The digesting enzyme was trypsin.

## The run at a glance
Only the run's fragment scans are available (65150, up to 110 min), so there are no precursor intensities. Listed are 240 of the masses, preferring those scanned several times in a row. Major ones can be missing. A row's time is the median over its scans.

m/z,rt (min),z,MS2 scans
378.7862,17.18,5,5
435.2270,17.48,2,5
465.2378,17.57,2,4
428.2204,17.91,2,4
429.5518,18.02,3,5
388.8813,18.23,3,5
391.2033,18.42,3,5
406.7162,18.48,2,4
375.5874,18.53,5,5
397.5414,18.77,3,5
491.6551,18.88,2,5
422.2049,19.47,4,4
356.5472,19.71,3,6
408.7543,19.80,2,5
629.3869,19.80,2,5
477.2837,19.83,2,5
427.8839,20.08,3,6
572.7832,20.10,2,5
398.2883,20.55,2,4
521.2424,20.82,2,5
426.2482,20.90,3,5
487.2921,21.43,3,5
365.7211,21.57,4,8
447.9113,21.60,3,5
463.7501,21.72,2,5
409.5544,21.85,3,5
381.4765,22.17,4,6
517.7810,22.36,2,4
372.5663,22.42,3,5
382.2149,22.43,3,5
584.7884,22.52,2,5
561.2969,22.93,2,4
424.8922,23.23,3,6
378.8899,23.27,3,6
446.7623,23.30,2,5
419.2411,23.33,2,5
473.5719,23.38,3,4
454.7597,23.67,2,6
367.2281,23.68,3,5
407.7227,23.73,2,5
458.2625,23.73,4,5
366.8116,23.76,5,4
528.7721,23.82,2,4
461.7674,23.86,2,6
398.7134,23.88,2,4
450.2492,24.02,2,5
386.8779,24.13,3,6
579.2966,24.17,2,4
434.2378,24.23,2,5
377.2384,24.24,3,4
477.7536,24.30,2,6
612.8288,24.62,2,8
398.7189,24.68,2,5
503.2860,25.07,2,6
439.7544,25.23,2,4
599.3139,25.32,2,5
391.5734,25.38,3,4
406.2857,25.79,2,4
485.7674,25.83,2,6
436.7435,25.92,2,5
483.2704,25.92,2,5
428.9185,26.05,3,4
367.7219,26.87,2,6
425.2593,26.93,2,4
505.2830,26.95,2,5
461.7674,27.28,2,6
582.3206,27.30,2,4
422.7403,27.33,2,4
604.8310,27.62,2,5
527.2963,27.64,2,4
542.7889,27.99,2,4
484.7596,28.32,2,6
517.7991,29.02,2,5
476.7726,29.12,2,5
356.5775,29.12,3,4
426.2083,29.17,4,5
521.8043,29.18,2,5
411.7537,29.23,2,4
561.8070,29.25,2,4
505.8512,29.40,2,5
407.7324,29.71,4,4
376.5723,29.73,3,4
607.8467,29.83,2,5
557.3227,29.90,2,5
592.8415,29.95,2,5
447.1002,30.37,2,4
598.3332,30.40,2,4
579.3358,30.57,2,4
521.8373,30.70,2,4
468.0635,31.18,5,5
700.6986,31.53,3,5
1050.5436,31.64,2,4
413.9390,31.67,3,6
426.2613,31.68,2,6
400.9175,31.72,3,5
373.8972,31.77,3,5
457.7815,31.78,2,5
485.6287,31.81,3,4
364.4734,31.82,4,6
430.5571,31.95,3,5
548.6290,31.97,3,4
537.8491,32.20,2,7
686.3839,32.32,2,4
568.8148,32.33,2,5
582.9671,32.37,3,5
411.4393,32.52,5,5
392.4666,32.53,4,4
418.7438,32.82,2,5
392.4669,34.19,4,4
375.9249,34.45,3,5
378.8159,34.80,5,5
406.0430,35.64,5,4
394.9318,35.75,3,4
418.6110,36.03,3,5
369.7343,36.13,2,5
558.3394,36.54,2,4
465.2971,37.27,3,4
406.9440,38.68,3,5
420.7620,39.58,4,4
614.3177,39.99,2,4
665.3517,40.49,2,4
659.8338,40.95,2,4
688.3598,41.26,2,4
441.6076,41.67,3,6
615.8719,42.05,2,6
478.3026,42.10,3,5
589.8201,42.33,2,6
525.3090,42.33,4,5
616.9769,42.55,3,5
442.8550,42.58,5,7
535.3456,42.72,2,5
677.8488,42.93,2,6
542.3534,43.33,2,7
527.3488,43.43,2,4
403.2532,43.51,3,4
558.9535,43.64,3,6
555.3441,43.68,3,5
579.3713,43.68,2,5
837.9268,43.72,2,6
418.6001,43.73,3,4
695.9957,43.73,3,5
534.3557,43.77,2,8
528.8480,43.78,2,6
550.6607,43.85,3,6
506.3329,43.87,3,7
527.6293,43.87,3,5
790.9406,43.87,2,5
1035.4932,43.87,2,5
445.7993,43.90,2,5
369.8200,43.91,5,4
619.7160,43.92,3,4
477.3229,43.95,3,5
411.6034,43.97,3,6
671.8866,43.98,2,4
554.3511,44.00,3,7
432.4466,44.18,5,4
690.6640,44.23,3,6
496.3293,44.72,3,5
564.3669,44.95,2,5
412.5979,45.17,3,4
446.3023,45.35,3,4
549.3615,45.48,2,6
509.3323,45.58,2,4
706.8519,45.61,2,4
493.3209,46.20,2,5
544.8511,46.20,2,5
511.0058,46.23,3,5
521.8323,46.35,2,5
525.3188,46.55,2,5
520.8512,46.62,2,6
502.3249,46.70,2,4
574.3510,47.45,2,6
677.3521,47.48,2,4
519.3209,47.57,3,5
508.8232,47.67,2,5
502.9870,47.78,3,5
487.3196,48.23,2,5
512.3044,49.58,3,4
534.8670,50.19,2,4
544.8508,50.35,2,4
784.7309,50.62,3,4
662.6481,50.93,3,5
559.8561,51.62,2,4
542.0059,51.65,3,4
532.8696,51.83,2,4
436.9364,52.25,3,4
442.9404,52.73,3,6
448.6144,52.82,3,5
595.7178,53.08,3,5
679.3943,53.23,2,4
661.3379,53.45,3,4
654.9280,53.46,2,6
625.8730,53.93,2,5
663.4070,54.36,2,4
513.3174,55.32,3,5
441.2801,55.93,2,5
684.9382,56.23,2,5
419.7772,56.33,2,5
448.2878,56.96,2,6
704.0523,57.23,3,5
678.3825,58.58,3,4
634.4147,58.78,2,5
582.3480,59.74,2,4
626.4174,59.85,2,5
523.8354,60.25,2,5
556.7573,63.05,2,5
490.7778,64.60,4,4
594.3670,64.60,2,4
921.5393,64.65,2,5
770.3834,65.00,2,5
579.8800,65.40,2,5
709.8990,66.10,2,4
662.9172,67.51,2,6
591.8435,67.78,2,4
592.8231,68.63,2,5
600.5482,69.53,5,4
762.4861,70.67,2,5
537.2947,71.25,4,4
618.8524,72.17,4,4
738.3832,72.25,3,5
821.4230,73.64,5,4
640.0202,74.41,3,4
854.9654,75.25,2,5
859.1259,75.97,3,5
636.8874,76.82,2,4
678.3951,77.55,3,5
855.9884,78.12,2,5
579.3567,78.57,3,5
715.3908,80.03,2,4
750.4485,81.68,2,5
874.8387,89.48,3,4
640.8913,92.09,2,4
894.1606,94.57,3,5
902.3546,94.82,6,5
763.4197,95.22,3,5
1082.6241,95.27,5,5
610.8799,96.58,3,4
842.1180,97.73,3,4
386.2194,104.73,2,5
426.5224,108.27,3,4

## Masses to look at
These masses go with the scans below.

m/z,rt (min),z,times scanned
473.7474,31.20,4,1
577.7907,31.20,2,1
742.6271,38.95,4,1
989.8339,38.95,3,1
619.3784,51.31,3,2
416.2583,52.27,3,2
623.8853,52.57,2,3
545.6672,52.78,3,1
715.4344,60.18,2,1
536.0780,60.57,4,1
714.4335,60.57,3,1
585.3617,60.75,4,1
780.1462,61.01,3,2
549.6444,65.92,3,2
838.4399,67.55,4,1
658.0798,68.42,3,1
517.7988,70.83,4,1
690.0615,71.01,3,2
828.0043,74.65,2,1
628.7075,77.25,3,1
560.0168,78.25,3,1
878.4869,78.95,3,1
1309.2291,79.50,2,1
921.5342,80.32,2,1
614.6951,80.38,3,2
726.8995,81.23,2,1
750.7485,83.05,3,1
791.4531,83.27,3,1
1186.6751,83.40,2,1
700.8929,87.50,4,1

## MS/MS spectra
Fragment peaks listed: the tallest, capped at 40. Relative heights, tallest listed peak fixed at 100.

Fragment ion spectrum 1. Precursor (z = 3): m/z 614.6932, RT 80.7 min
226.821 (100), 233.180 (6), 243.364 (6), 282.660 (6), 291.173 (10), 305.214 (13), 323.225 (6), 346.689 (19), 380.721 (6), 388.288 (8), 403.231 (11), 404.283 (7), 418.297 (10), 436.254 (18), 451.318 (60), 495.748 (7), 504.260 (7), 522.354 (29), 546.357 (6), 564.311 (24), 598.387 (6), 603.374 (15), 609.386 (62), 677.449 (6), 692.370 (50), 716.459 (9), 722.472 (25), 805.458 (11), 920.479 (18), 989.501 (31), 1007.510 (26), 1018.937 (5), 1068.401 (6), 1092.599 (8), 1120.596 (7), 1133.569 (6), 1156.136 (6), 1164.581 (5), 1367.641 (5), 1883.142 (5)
Annotation: 609.386 [y3], 451.318 [y1], 692.370 [b3], 989.501 [b6-H2O], 522.354 [y2], 1007.510 [b6], 722.472 [y4], 564.311 [b2], 436.254 [b1], 920.479 [b5], 305.214 [tag ion], 805.458 [b4], 1092.599 [a7], 1120.596 [b7]
Top hit: (+304.21)-MQQLDSIISAK(+304.21)
Match probability: 99%

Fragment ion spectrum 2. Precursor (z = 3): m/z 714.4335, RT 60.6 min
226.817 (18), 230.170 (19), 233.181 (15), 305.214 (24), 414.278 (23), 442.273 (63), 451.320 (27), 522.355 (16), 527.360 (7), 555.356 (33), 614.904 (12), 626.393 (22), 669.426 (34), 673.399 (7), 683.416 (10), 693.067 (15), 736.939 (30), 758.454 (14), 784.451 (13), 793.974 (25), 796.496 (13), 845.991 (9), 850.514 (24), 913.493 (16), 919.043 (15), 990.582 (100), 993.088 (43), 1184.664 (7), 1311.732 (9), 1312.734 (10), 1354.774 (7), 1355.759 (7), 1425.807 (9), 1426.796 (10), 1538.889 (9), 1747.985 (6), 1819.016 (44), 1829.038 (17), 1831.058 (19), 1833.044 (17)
Annotation: 442.273 [b1], 669.426 [y3], 555.356 [b2], 736.939 [b8++], 451.320 [y1], 793.974 [y9++], 305.214 [tag ion], 850.514 [y10++], 414.278 [a1], 626.393 [b3], 913.493 [y5], 522.355 [y2], 758.454 [y8++], 796.496 [b5], 784.451 [y4], 614.904 [b6++], 683.416 [b4], 845.991 [b10++], 673.399 [y6++], 527.360 [a2]
Top hit: (+304.21)-HIAGLK(+304.21)EDFAK(+304.21)
Match probability: 99%

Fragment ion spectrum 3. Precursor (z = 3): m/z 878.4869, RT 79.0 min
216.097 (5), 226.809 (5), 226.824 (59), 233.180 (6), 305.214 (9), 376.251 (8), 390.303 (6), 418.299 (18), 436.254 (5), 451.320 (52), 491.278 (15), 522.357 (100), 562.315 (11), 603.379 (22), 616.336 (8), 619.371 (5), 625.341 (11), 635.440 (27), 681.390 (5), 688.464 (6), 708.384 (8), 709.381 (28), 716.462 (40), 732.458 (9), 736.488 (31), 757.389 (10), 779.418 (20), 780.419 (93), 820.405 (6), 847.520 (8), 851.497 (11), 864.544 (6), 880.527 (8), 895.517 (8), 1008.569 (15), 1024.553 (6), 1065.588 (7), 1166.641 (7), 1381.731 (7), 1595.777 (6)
Annotation: 522.357 [y2], 451.320 [y1], 716.462 [b4], 736.488 [y4], 635.440 [y3], 603.379 [b3], 418.299 [b1], 1008.569 [b6], 305.214 [tag ion], 847.520 [y5-NH3], 1381.731 [b10], 1166.641 [b8], 1065.588 [b7], 688.464 [a4], 864.544 [y5], 390.303 [a1], 216.097 [internal TN]
Top hit: (+304.21)-IGQIYEGTTNM(+15.99)QLQTIAK(+304.21)
Match probability: 99%

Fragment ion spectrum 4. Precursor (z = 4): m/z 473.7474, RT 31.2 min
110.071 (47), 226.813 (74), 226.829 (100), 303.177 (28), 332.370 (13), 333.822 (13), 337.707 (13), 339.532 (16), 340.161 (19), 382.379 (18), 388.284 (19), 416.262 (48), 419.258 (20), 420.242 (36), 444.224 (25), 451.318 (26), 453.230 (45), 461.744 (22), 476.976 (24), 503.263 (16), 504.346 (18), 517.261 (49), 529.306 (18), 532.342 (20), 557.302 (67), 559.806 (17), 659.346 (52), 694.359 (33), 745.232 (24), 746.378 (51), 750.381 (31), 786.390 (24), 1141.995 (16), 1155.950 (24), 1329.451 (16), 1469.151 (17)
Annotation: 557.302 [b2], 659.346 [y6], 746.378 [y7], 517.261 [b6++], 416.262 [y3], 110.071 [Imm-H], 453.230 [b5++], 420.242 [b1], 694.359 [b3], 303.177 [y2], 444.224 [b5-H2O++], 786.390 [b12-H2O++], 340.161 [internal PNQ], 529.306 [a2]
Top hit: (+304.21)-DHHPNQLSGGELQR
Match probability: 99%

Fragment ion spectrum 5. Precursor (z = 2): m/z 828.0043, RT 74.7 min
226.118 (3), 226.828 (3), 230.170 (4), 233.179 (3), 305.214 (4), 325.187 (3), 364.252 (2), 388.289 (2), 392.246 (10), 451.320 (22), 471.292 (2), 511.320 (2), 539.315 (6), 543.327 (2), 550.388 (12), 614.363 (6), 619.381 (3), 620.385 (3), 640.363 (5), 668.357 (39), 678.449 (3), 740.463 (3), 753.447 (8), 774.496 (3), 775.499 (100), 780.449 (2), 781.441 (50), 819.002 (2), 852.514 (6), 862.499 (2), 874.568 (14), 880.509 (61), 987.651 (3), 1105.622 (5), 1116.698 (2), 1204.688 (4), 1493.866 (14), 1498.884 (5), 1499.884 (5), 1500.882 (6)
Annotation: 775.499 [y4], 880.509 [b5], 781.441 [b4], 668.357 [b3], 451.320 [y1], 874.568 [y5], 550.388 [y2], 392.246 [b1], 753.447 [a4], 852.514 [a5], 539.315 [b2], 1105.622 [b7], 640.363 [a3], 305.214 [tag ion], 1204.688 [b8], 678.449 [y3], 987.651 [y6], 226.118 [internal PQ], 325.187 [internal VPQ], 511.320 [a2], 819.002 [p-H2O++], 1116.698 [y7], 364.252 [a1], 862.499 [b5-H2O]
Top hit: (+304.21)-SFEIVPQVK(+304.21)
Match probability: 99%

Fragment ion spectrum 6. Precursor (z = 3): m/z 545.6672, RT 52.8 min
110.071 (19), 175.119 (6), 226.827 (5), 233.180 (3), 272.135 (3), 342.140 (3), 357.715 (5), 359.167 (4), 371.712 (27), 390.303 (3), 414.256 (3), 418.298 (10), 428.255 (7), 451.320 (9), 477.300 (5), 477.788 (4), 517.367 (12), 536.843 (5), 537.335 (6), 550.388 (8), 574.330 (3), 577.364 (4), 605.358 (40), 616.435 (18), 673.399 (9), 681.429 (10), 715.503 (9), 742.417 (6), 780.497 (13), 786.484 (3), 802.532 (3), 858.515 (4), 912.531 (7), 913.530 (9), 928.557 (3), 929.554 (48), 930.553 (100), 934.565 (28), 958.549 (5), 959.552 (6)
Annotation: 605.358 [b3], 371.712 [b4++], 110.071 [Imm-H], 780.497 [y4], 681.429 [y3], 451.320 [y1], 550.388 [y2], 428.255 [b5++], 742.417 [b4], 477.300 [b2], 477.788 [b6++], 577.364 [a3]
Top hit: (+304.21)-TAQHIVMVK(+304.21)
Match probability: 99%

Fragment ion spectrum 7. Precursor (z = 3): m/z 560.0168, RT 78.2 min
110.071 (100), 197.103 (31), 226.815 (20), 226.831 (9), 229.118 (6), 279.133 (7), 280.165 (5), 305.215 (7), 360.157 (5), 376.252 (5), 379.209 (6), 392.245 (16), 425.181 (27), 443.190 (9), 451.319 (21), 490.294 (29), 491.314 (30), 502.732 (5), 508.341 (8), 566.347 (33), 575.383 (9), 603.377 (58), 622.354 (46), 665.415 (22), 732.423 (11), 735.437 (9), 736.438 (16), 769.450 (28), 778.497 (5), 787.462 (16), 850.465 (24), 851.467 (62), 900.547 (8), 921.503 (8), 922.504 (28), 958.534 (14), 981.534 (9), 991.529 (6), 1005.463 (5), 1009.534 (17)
Annotation: 603.377 [b3], 566.347 [y2], 490.294 [b2], 769.450 [b5-H2O], 665.415 [y3], 451.319 [y1], 787.462 [b5], 575.383 [a3], 900.547 [b6], 305.215 [tag ion], 376.252 [b1], 778.497 [y4]
Top hit: (+304.21)-ANIPSILVN(+0.98)K(+304.21)
Match probability: 85%
Next best: (+304.21)-ANIPSIIVN(+0.98)K(+304.21) (prob. 10%)
Leucine and isoleucine cannot be told apart here.

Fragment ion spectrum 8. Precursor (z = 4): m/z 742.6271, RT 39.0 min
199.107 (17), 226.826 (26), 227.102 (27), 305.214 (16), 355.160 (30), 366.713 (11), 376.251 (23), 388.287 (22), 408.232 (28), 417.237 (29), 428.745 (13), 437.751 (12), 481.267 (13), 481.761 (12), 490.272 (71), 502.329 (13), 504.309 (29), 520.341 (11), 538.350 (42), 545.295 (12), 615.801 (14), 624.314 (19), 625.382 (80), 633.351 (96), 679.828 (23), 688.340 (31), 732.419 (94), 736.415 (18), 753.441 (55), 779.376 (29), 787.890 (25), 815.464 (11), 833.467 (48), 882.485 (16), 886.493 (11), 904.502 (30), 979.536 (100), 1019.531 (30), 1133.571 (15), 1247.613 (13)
Annotation: 979.536 [y6], 633.351 [b3], 732.419 [b4], 625.382 [y3], 490.272 [y6++], 753.441 [y4], 833.467 [b5], 538.350 [y2], 355.160 [internal QPE], 904.502 [b6], 1019.531 [b7], 504.309 [b2], 227.102 [internal PE], 376.251 [b1], 736.415 [y4-NH3], 199.107 [internal PE-CO], 305.214 [tag ion], 882.485 [y5], 1133.571 [b8], 1247.613 [b9], 481.267 [y6-H2O++], 481.761 [y6-NH3++], 545.295 [y7-H2O++], 886.493 [b6-H2O], 520.341 [y2-H2O]
Top hit: (+304.21)-AQEVTADNNQQAASGAQPEQSK(+304.21)S
Match probability: 99%

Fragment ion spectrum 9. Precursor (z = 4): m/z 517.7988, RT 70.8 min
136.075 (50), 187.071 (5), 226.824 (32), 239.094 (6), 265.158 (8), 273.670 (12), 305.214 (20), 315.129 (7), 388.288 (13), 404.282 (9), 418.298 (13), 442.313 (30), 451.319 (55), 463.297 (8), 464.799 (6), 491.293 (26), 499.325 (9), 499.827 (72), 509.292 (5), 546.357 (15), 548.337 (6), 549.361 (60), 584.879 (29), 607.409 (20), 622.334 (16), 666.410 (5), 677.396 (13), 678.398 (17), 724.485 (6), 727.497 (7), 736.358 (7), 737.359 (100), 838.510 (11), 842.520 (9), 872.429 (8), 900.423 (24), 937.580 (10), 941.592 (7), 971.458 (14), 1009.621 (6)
Annotation: 737.359 [b3], 499.827 [y3++], 549.361 [y4++], 451.319 [y1], 136.075 [Imm-Y], 442.313 [y2++], 584.879 [y5++], 491.293 [b1], 900.423 [b4], 305.214 [tag ion], 622.334 [b2], 971.458 [b5], 463.297 [a1], 872.429 [a4], 548.337 [internal DK(+304.21)], 666.410 [y6++]
Top hit: (+304.21)-WMDYAVDK(+304.21)K(+304.21)
Match probability: 99%

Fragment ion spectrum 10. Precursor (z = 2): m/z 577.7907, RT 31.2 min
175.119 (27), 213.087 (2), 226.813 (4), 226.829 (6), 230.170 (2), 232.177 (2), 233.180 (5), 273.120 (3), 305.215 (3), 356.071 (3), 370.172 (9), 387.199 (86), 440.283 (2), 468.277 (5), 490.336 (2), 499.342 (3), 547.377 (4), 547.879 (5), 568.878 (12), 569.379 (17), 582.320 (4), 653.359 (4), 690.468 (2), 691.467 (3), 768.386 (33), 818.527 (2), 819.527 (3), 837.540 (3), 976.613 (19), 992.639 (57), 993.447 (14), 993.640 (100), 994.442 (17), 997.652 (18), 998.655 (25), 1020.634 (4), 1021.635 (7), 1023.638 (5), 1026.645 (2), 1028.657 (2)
Annotation: 387.199 [y3], 768.386 [b4], 175.119 [y1], 370.172 [y3-NH3], 468.277 [b1], 582.320 [b2], 653.359 [b3], 305.215 [tag ion], 273.120 [y2-NH3], 440.283 [a1]
Top hit: (+304.21)-YNADPDR
Match probability: 95%

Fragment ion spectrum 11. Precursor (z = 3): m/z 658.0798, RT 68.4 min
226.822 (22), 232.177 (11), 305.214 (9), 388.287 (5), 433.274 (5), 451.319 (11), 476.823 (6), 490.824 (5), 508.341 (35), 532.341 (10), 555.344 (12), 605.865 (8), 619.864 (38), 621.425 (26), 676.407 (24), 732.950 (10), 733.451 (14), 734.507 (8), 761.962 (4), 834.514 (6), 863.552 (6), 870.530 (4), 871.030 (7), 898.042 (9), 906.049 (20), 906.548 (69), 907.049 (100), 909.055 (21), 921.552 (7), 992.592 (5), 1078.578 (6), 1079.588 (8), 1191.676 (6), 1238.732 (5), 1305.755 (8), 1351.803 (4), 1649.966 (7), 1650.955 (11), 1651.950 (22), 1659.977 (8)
Annotation: 619.864 [b6++], 508.341 [y2], 621.425 [y3], 676.407 [b7++], 733.451 [b8++ iso1], 555.344 [b5++], 451.319 [y1], 732.950 [b8++], 305.214 [tag ion], 734.507 [y4], 863.552 [y5], 992.592 [y6], 490.824 [b4++], 1238.732 [b6], 1351.803 [b7]
Top hit: (+304.21)-GK(+304.21)SVEEILGK(+304.21)
Match probability: 99%

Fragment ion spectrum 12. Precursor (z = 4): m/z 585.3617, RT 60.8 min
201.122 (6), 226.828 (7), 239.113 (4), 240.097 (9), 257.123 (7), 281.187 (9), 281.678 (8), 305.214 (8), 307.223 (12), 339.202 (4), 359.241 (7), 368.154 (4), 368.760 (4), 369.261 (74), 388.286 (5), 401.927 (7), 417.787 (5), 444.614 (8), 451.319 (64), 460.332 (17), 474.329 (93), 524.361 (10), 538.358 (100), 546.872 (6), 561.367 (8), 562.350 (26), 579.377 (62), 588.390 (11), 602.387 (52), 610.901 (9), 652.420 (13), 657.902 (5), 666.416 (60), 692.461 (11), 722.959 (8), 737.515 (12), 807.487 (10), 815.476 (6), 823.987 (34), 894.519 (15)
Annotation: 538.358 [b4++], 474.329 [b3++], 369.261 [b1++], 451.319 [y1], 579.377 [y2], 666.416 [b6++], 602.387 [b5++], 823.987 [b9++], 562.350 [y2-NH3], 894.519 [y5], 737.515 [b1], 692.461 [y3], 807.487 [y4], 561.367 [y2-H2O], 722.959 [b7++], 281.678 [y2-NH3++], 305.214 [tag ion], 257.123 [internal QQ], 201.122 [internal LS], 815.476 [b9-NH3++], 657.902 [b6-NH3++], 417.787 [b2++], 339.202 [internal PIQ]
Top hit: (+304.21)-K(+304.21)PIQQQLSDIQK(+304.21)
Match probability: 99%

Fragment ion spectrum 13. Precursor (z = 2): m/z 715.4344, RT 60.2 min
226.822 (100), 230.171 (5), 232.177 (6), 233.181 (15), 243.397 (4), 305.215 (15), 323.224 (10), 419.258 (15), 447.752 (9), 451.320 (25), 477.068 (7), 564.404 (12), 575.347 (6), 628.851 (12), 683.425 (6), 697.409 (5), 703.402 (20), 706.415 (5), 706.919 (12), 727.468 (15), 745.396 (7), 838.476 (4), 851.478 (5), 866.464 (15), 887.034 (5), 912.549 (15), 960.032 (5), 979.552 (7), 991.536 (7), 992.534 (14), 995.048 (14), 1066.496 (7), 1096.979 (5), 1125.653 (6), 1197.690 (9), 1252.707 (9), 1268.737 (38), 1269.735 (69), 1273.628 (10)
Annotation: 451.320 [y1], 703.402 [b4], 305.215 [tag ion], 419.258 [b1], 912.549 [y5], 727.468 [y3], 866.464 [b5], 564.404 [y2], 706.919 [p-NH3++], 979.552 [b6], 575.347 [b3], 838.476 [a5]
Top hit: (+304.21)-NVGQYLK(+304.21)
Match probability: 99%

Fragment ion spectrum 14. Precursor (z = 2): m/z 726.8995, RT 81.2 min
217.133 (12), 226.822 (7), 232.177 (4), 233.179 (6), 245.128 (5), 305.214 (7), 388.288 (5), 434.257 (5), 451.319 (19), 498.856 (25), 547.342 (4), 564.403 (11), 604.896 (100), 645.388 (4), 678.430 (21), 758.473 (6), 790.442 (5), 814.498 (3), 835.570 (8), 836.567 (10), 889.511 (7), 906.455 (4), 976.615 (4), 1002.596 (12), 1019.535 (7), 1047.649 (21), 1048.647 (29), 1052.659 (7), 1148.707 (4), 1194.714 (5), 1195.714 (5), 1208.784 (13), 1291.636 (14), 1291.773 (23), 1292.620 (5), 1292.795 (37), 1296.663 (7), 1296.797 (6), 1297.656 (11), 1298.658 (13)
Annotation: 305.214 [tag ion], 1019.535 [y8], 790.442 [b4], 434.257 [b1], 547.342 [b2], 906.455 [y7]
Top hit: (+304.21)-EIGWLNFNR
Match probability: 90%

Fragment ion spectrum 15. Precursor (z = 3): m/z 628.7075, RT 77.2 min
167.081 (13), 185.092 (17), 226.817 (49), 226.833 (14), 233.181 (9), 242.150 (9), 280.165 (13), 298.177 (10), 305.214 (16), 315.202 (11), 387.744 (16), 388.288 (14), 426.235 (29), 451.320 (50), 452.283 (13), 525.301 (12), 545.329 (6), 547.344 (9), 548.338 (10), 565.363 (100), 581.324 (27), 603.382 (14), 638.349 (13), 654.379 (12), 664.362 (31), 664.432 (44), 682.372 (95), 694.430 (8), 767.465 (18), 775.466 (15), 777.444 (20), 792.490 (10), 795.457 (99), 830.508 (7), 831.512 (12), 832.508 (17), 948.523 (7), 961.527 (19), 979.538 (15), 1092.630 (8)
Annotation: 565.363 [y2], 795.457 [b4], 682.372 [b3], 451.320 [y1], 664.432 [y3], 664.362 [b3-H2O], 426.235 [internal PSLQ], 581.324 [b2], 777.444 [b4-H2O], 961.527 [b6-H2O], 767.465 [a4], 185.092 [internal PS], 305.214 [tag ion], 979.538 [b6], 775.466 [y4-NH3], 452.283 [b1], 167.081 [internal PS-H2O], 280.165 [internal IPS-H2O], 654.379 [a3], 525.301 [internal PSLQV], 298.177 [internal IPS], 548.338 [y2-NH3], 792.490 [y4], 242.150 [internal LQ], 1092.630 [b7], 545.329 [y7++]
Top hit: (+304.21)-FETIPSLQVNK(+304.21)
Match probability: 99%

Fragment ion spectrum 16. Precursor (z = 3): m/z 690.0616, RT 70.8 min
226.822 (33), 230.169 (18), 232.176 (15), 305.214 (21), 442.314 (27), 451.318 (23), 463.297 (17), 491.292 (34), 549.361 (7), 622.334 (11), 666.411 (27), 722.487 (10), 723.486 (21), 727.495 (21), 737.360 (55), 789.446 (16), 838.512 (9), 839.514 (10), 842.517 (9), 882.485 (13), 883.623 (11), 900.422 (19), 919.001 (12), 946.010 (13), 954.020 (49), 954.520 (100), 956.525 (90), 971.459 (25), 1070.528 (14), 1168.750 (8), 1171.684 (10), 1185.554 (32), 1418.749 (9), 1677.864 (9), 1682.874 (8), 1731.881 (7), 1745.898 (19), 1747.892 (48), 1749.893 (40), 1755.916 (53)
Same neutral mass as scan 9, at another charge and at about the same time. The peaks in common include scan 9's b2, b3, b4, b5, y1, y2++, y4++ and y6++.
Annotation: 737.360 [b3], 491.292 [b1], 1185.554 [b7], 442.314 [y2++], 666.411 [y6++], 971.459 [b5], 451.318 [y1], 305.214 [tag ion], 900.422 [b4], 463.297 [a1], 789.446 [y8++], 1070.528 [b6], 883.623 [y2], 622.334 [b2], 1168.750 [y5], 549.361 [y4++]
Top hit: (+304.21)-WMDYAVDK(+304.21)K(+304.21)
Match probability: 99%

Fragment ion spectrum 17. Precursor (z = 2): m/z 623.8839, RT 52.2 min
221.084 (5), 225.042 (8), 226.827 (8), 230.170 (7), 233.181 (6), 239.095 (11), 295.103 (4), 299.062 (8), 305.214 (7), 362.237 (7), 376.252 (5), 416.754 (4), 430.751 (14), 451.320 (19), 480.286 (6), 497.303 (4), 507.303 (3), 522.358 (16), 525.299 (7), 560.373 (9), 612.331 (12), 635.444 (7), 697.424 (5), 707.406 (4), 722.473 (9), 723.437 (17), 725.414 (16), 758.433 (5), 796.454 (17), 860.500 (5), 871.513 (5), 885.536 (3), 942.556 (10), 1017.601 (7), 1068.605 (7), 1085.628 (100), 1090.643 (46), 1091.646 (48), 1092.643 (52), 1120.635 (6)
Annotation: 723.437 [b4], 430.751 [b5++], 560.373 [b3], 305.214 [tag ion], 480.286 [b6++], 860.500 [b5], 758.433 [y6], 871.513 [y7], 376.252 [b1], 507.303 [y4-NH3]
Top hit: (+304.21)-AIAYHVLR
Match probability: 90%

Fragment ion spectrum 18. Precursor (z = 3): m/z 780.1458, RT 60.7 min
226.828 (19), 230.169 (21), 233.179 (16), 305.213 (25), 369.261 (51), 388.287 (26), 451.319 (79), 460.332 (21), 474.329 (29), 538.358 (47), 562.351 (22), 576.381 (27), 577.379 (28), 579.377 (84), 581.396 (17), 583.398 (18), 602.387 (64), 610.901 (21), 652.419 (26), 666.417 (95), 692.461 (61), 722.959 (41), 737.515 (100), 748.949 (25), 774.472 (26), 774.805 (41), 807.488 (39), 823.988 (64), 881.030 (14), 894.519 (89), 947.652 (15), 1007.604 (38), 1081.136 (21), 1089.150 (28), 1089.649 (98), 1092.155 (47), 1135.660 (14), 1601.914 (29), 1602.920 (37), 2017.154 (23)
Same neutral mass as scan 12, at another charge and at about the same time. Shared peaks include that scan's b6++, b7++, b9++, y1, y2, y3, y4 and y5.
Annotation: 737.515 [b1], 666.417 [b6++], 894.519 [y5], 579.377 [y2], 451.319 [y1], 602.387 [b5++], 823.988 [b9++], 692.461 [y3], 369.261 [b1++], 538.358 [b4++], 722.959 [b7++], 774.805 [p-NH3+++ iso1], 807.488 [y4], 1007.604 [y6], 1602.920 [y11 iso1], 1601.914 [y11], 474.329 [b3++], 774.472 [p-NH3+++], 305.213 [tag ion], 562.351 [y2-NH3], 947.652 [b3], 1135.660 [y7]
Top hit: (+304.21)-K(+304.21)PIQQQLSDIQK(+304.21)
Match probability: 99%

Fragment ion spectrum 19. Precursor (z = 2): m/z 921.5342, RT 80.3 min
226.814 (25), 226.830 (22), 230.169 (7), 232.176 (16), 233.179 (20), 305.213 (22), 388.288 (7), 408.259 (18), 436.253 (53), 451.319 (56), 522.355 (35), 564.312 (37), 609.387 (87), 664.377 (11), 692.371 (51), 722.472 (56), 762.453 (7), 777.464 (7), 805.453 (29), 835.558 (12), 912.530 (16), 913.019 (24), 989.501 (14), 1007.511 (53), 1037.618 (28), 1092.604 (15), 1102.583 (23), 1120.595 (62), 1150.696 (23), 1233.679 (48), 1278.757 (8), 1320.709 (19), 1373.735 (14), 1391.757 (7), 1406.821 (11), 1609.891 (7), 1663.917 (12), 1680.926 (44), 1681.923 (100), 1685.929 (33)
The same neutral mass as scan 1, at another charge and at about the same time. Shared peaks include that scan's b3, b4, b6, b7, y1, y2, y3 and y4.
Annotation: 609.387 [y3], 1120.595 [b7], 722.472 [y4], 451.319 [y1], 436.253 [b1], 1007.511 [b6], 692.371 [b3], 1233.679 [b8], 564.312 [b2], 522.355 [y2], 805.453 [b4], 1037.618 [y7], 913.019 [p-NH3++], 1150.696 [y8], 1102.583 [b7-H2O], 305.213 [tag ion], 1320.709 [b9], 408.259 [a1], 912.530 [p-H2O++], 1092.604 [a7], 1373.735 [b10-H2O], 989.501 [b6-H2O], 835.558 [y5], 664.377 [a3], 1406.821 [y10], 1278.757 [y9], 777.464 [a4], 1391.757 [b10]
Top hit: (+304.21)-MQQLDSIISAK(+304.21)
Match probability: 99%

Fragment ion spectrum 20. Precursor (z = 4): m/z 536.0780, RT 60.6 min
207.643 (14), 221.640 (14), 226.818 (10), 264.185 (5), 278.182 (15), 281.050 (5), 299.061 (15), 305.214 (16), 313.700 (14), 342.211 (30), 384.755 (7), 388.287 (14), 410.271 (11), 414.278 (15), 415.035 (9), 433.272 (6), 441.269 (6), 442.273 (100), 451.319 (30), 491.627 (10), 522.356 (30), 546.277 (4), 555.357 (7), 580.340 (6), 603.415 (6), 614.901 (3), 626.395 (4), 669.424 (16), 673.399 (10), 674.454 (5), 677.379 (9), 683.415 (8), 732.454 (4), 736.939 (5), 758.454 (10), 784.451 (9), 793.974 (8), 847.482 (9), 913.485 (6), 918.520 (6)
The same neutral mass as scan 2, at another charge and at about the same time. The peaks in common include scan 2's b8++, y1, y2, y3, y4, y6++, y8++ and y9++.
Annotation: 442.273 [b1], 522.356 [y2], 451.319 [y1], 342.211 [b4++], 305.214 [tag ion], 669.424 [y3], 278.182 [b2++], 414.278 [a1], 221.640 [b1++], 313.700 [b3++], 410.271 [b6+++], 491.627 [b8+++], 673.399 [y6++], 758.454 [y8++], 784.451 [y4], 677.379 [internal K(+304.21)ED], 683.415 [b4], 793.974 [y9++], 555.357 [b2], 603.415 [internal GLK(+304.21)], 736.939 [b8++], 674.454 [internal AGLK(+304.21)], 626.395 [b3], 732.454 [internal GLK(+304.21)E], 614.901 [b6++]
Top hit: (+304.21)-HIAGLK(+304.21)EDFAK(+304.21)
Match probability: 99%

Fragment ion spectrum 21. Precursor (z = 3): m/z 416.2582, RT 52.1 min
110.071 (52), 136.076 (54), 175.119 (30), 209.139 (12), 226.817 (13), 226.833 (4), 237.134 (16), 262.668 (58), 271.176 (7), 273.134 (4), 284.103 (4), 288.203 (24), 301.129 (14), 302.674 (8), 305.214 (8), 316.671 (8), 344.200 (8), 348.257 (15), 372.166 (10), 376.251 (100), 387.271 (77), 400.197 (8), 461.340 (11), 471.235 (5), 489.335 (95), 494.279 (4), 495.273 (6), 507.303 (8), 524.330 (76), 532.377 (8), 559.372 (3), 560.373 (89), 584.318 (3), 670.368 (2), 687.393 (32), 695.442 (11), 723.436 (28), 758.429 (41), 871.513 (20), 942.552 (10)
Same neutral mass as scan 17, in a different charge state and at about the same time. Shared peaks include scan 17's b1, b3, b4, y6 and y7.
Annotation: 376.251 [b1], 489.335 [b2], 560.373 [b3], 387.271 [y3], 524.330 [y4], 262.668 [y4++], 136.076 [Imm-Y], 110.071 [Imm-H], 758.429 [y6], 687.393 [y5], 175.119 [y1], 723.436 [b4], 288.203 [y2], 871.513 [y7], 237.134 [internal HV], 348.257 [a1], 301.129 [internal YH], 209.139 [internal HV-CO], 461.340 [a2], 695.442 [a4], 372.166 [internal AYH], 305.214 [tag ion], 344.200 [y5++], 507.303 [y4-NH3], 400.197 [internal YHV], 532.377 [a3], 271.176 [y2-NH3], 471.235 [internal AYHV], 273.134 [internal YH-CO], 670.368 [y5-NH3]
Top hit: (+304.21)-AIAYHVLR
Match probability: 99%

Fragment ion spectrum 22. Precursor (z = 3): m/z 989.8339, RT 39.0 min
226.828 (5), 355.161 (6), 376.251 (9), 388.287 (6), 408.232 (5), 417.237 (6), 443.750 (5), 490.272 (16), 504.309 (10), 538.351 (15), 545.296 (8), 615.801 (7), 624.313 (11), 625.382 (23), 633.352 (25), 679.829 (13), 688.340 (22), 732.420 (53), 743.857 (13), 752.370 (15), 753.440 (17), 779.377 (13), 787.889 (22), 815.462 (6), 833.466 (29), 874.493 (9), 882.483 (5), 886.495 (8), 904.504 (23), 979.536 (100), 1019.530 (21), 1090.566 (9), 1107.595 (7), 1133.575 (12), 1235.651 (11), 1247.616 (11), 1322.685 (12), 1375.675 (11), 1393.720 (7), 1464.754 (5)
Same neutral mass as scan 8, at another charge and at about the same time. The peaks in common include that scan's b8, b9, y2, y3, y4, y5, y6 and y6++.
Annotation: 979.536 [y6], 732.420 [b4], 833.466 [b5], 633.352 [b3], 625.382 [y3], 904.504 [b6], 1019.530 [b7], 753.440 [y4], 490.272 [y6++], 538.351 [y2], 1133.575 [b8], 1322.685 [y10], 1247.616 [b9], 1375.675 [b10], 1235.651 [y9], 504.309 [b2], 376.251 [b1], 1090.566 [y7-NH3], 874.493 [internal PEQSK(+304.21)], 886.495 [b6-H2O], 545.296 [y7-H2O++], 1393.720 [y11], 1107.595 [y7], 355.161 [internal QPE], 815.462 [b5-H2O], 882.483 [y5], 1464.754 [y12]
Top hit: (+304.21)-AQEVTADNNQQAASGAQPEQSK(+304.21)S
Match probability: 99%

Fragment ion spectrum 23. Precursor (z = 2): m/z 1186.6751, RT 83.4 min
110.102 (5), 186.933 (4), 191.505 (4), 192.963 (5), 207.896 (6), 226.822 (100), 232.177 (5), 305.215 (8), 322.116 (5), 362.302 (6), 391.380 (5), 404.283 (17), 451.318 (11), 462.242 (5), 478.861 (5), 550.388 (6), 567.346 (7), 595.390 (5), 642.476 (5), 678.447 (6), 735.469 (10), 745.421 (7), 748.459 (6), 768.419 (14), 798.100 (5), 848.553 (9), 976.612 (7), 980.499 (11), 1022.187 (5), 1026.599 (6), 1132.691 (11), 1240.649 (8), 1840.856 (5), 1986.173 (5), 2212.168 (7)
Annotation: 404.283 [b1], 768.419 [b4], 1132.691 [y9], 451.318 [y1], 980.499 [b6], 735.469 [y5], 848.553 [y6], 305.215 [tag ion], 1240.649 [b8], 976.612 [y7], 567.346 [b2], 678.447 [y4], 550.388 [y2]
Top hit: (+304.21)-VYSNPDFIGVQLGGAVK(+304.21)
Match probability: 99%

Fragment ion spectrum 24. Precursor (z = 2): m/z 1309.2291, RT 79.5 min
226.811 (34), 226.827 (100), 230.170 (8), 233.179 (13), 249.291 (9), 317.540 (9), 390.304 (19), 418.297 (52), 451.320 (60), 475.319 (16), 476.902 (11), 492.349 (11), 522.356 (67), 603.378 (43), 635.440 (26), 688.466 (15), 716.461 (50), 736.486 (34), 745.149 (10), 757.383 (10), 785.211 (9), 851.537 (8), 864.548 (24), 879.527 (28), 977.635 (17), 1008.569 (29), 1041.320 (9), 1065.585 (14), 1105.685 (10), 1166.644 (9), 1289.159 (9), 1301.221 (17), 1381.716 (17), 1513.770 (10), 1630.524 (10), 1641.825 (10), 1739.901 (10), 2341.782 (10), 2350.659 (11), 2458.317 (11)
Against scan 3, the neutral mass is about 16.00 Da lighter. The peaks in common include that scan's b7, b8, b10, y1, y2, y3, y4 and y5.
Annotation: 522.356 [y2], 451.320 [y1], 418.297 [b1], 716.461 [b4], 603.378 [b3], 736.486 [y4], 1008.569 [b6], 879.527 [b5], 635.440 [y3], 864.548 [y5], 390.304 [a1], 1381.716 [b10], 977.635 [y6], 475.319 [b2], 688.466 [a4], 1065.585 [b7], 1105.685 [y7], 1166.644 [b8]
Top hit: (+304.21)-IGQIYEGTTNMQLQTIAK(+304.21)
Match probability: 99%

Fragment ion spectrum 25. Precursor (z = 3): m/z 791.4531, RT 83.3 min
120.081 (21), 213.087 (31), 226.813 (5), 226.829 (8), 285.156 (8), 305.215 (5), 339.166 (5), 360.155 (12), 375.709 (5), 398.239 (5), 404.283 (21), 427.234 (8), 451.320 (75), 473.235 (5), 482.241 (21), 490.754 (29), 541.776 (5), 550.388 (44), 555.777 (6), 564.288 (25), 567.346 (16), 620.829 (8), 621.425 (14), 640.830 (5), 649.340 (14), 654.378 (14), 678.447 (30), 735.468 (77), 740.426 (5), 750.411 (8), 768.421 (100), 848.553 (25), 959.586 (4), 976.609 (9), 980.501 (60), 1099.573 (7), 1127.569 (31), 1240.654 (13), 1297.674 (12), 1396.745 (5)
Same neutral mass as scan 23, in a different charge state and at about the same time. The peaks in common include that scan's b6, b8, y1, y2, y4, y5, y6 and y7.
Annotation: 768.421 [b4], 735.468 [y5], 451.320 [y1], 980.501 [b6], 550.388 [y2], 1127.569 [b7], 213.087 [internal PD], 678.447 [y4], 848.553 [y6], 120.081 [Imm-F], 404.283 [b1], 567.346 [b2], 654.378 [b3], 621.425 [y3], 1240.654 [b8], 1297.674 [b9], 360.155 [internal PDF], 976.609 [y7], 285.156 [internal GVQ], 750.411 [b4-H2O], 1099.573 [a7], 1396.745 [b10], 740.426 [a4], 398.239 [internal IGVQ], 305.215 [tag ion], 959.586 [y7-NH3]
Top hit: (+304.21)-VYSNPDFIGVQLGGAVK(+304.21)
Match probability: 99%

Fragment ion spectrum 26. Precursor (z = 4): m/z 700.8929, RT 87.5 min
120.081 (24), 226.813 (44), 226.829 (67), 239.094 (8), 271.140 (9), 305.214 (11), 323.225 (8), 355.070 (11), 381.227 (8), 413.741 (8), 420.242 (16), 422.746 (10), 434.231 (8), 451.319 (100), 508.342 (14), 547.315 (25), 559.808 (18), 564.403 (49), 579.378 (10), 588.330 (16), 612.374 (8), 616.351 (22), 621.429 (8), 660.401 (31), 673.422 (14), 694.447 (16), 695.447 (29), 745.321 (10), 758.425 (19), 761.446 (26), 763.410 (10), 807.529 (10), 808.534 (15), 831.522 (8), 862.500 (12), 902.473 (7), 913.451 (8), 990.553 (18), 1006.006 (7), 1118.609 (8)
Annotation: 451.319 [y1], 564.403 [y2], 660.401 [b3], 695.447 [y3], 761.446 [b4], 547.315 [b2], 120.081 [Imm-F], 990.553 [b6], 862.500 [b5], 305.214 [tag ion], 271.140 [internal NGV], 1118.609 [b7]
Top hit: (+304.21)-NQLTTQQLINGVAGTDFMLK(+304.21)
Match probability: 90%

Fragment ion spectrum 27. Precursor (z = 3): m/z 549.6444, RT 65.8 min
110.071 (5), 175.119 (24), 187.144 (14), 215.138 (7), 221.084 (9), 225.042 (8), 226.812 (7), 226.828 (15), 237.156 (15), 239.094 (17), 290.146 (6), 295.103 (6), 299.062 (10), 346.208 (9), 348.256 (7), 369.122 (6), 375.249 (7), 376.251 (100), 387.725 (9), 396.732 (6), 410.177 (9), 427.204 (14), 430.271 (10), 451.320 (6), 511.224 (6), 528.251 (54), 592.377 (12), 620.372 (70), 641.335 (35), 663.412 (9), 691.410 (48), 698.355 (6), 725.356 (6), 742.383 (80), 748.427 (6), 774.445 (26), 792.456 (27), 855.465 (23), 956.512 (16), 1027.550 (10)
Annotation: 376.251 [b1], 742.383 [y6], 620.372 [b3], 528.251 [y4], 691.410 [b4], 641.335 [y5], 792.456 [b5], 774.445 [b5-H2O], 175.119 [y1], 855.465 [y7], 956.512 [y8], 187.144 [internal TL-CO], 427.204 [y3], 592.377 [a3], 1027.550 [y9], 663.412 [a4], 410.177 [y3-NH3], 215.138 [internal TL], 348.256 [a1], 290.146 [y2], 511.224 [y4-NH3], 725.356 [y6-NH3], 110.071 [Imm-H]
Top hit: (+304.21)-APFATLTITHDR
Match probability: 99%

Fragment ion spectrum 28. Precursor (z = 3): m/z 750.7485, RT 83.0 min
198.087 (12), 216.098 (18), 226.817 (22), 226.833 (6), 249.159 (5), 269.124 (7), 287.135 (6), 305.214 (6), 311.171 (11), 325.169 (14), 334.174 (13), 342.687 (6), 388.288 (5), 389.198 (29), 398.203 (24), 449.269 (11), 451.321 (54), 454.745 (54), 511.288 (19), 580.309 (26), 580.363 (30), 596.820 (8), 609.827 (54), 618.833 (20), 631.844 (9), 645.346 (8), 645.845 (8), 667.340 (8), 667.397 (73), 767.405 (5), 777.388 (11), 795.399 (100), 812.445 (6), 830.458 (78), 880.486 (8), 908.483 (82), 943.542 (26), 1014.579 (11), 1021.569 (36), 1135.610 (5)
Annotation: 795.399 [b5], 908.483 [b6], 830.458 [y4], 667.397 [y3], 451.321 [y1], 1021.569 [b7], 580.363 [y2], 943.542 [y5], 580.309 [b3], 216.098 [internal SQ], 198.087 [internal SQ-H2O], 1014.579 [y6], 449.269 [b2], 777.388 [b5-H2O], 667.340 [b4], 880.486 [a6], 269.124 [internal NTA-H2O], 287.135 [internal NTA], 305.214 [tag ion], 812.445 [y4-H2O], 767.405 [a5], 1135.610 [b8]
Top hit: (+304.21)-GSMSQLINTAIYSEK(+304.21)
Match probability: 99%

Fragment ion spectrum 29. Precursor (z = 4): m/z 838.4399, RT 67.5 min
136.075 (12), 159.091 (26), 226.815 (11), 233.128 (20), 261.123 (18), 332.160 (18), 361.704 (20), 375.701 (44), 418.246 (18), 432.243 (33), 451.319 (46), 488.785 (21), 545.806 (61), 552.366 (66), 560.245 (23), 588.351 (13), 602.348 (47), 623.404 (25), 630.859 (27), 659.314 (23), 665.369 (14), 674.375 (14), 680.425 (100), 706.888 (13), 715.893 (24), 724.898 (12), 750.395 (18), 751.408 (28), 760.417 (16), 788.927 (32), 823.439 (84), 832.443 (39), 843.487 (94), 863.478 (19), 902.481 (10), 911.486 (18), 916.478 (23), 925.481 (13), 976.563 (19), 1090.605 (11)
Annotation: 680.425 [y4], 843.487 [y5], 823.439 [b14-H2O++], 552.366 [y2], 545.806 [b7++], 602.348 [b8++], 451.319 [y1], 375.701 [b4++], 832.443 [b14++], 432.243 [b5++], 788.927 [b13++], 630.859 [b9++], 159.091 [Imm-W], 623.404 [y3], 715.893 [b11-H2O++], 560.245 [internal PYAGGN], 488.785 [b6++], 233.128 [internal PY-CO], 863.478 [b5], 976.563 [b6], 261.123 [internal PY], 332.160 [internal PYA], 750.395 [b4], 760.417 [b12++], 674.375 [b10++], 665.369 [b10-H2O++], 925.481 [b15++], 724.898 [b11++], 136.075 [Imm-Y], 1090.605 [b7]
Top hit: (+304.21)-NHGHIINIGSTAGSWPYAGGNVYGATK(+304.21)
Match probability: 99%

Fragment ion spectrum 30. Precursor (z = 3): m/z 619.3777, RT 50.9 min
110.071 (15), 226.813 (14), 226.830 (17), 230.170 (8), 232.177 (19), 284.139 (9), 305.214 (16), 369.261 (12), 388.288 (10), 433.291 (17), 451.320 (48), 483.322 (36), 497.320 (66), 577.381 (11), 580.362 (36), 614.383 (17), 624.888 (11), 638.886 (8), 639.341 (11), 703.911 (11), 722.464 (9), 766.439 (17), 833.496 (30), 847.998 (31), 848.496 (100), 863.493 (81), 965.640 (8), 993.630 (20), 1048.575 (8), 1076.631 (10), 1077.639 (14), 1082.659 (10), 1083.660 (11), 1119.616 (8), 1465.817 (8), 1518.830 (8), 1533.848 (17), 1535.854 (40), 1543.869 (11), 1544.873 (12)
Annotation: 863.493 [y4], 497.320 [b4++], 451.320 [y1], 580.362 [y2], 993.630 [b4], 766.439 [y3], 433.291 [b3++], 305.214 [tag ion], 369.261 [b1++], 638.886 [b6++], 1119.616 [y7], 965.640 [a4], 1048.575 [y6]
Top hit: (+304.21)-K(+304.21)AGQPWEK(+304.21)
Match probability: 99%

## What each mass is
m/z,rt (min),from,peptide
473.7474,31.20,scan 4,(+304.21)-DHHPNQLSGGELQR
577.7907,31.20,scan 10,(+304.21)-YNADPDR
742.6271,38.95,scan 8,(+304.21)-AQEVTADNNQQAASGAQPEQSK(+304.21)S
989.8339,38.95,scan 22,(+304.21)-AQEVTADNNQQAASGAQPEQSK(+304.21)S
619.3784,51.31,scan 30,(+304.21)-K(+304.21)AGQPWEK(+304.21)
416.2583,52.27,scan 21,(+304.21)-AIAYHVLR
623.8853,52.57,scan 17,(+304.21)-AIAYHVLR
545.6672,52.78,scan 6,(+304.21)-TAQHIVMVK(+304.21)
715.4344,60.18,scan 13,(+304.21)-NVGQYLK(+304.21)
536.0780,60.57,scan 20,(+304.21)-HIAGLK(+304.21)EDFAK(+304.21)
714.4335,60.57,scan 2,(+304.21)-HIAGLK(+304.21)EDFAK(+304.21)
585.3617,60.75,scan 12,(+304.21)-K(+304.21)PIQQQLSDIQK(+304.21)
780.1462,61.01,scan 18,(+304.21)-K(+304.21)PIQQQLSDIQK(+304.21)
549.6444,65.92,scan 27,(+304.21)-APFATLTITHDR
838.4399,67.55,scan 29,(+304.21)-NHGHIINIGSTAGSWPYAGGNVYGATK(+304.21)
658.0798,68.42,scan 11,(+304.21)-GK(+304.21)SVEEILGK(+304.21)
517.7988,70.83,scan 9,(+304.21)-WMDYAVDK(+304.21)K(+304.21)
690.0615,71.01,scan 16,(+304.21)-WMDYAVDK(+304.21)K(+304.21)
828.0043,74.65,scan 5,(+304.21)-SFEIVPQVK(+304.21)
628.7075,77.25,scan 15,(+304.21)-FETIPSLQVNK(+304.21)
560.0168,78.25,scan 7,(+304.21)-ANIPSILVN(+0.98)K(+304.21)
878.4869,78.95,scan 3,(+304.21)-IGQIYEGTTNM(+15.99)QLQTIAK(+304.21)
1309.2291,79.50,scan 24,(+304.21)-IGQIYEGTTNMQLQTIAK(+304.21)
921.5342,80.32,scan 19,(+304.21)-MQQLDSIISAK(+304.21)
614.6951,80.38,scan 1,(+304.21)-MQQLDSIISAK(+304.21)
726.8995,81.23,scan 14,(+304.21)-EIGWLNFNR
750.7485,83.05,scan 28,(+304.21)-GSMSQLINTAIYSEK(+304.21)
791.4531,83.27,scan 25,(+304.21)-VYSNPDFIGVQLGGAVK(+304.21)
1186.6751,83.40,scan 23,(+304.21)-VYSNPDFIGVQLGGAVK(+304.21)
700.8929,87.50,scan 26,(+304.21)-NQLTTQQLINGVAGTDFMLK(+304.21)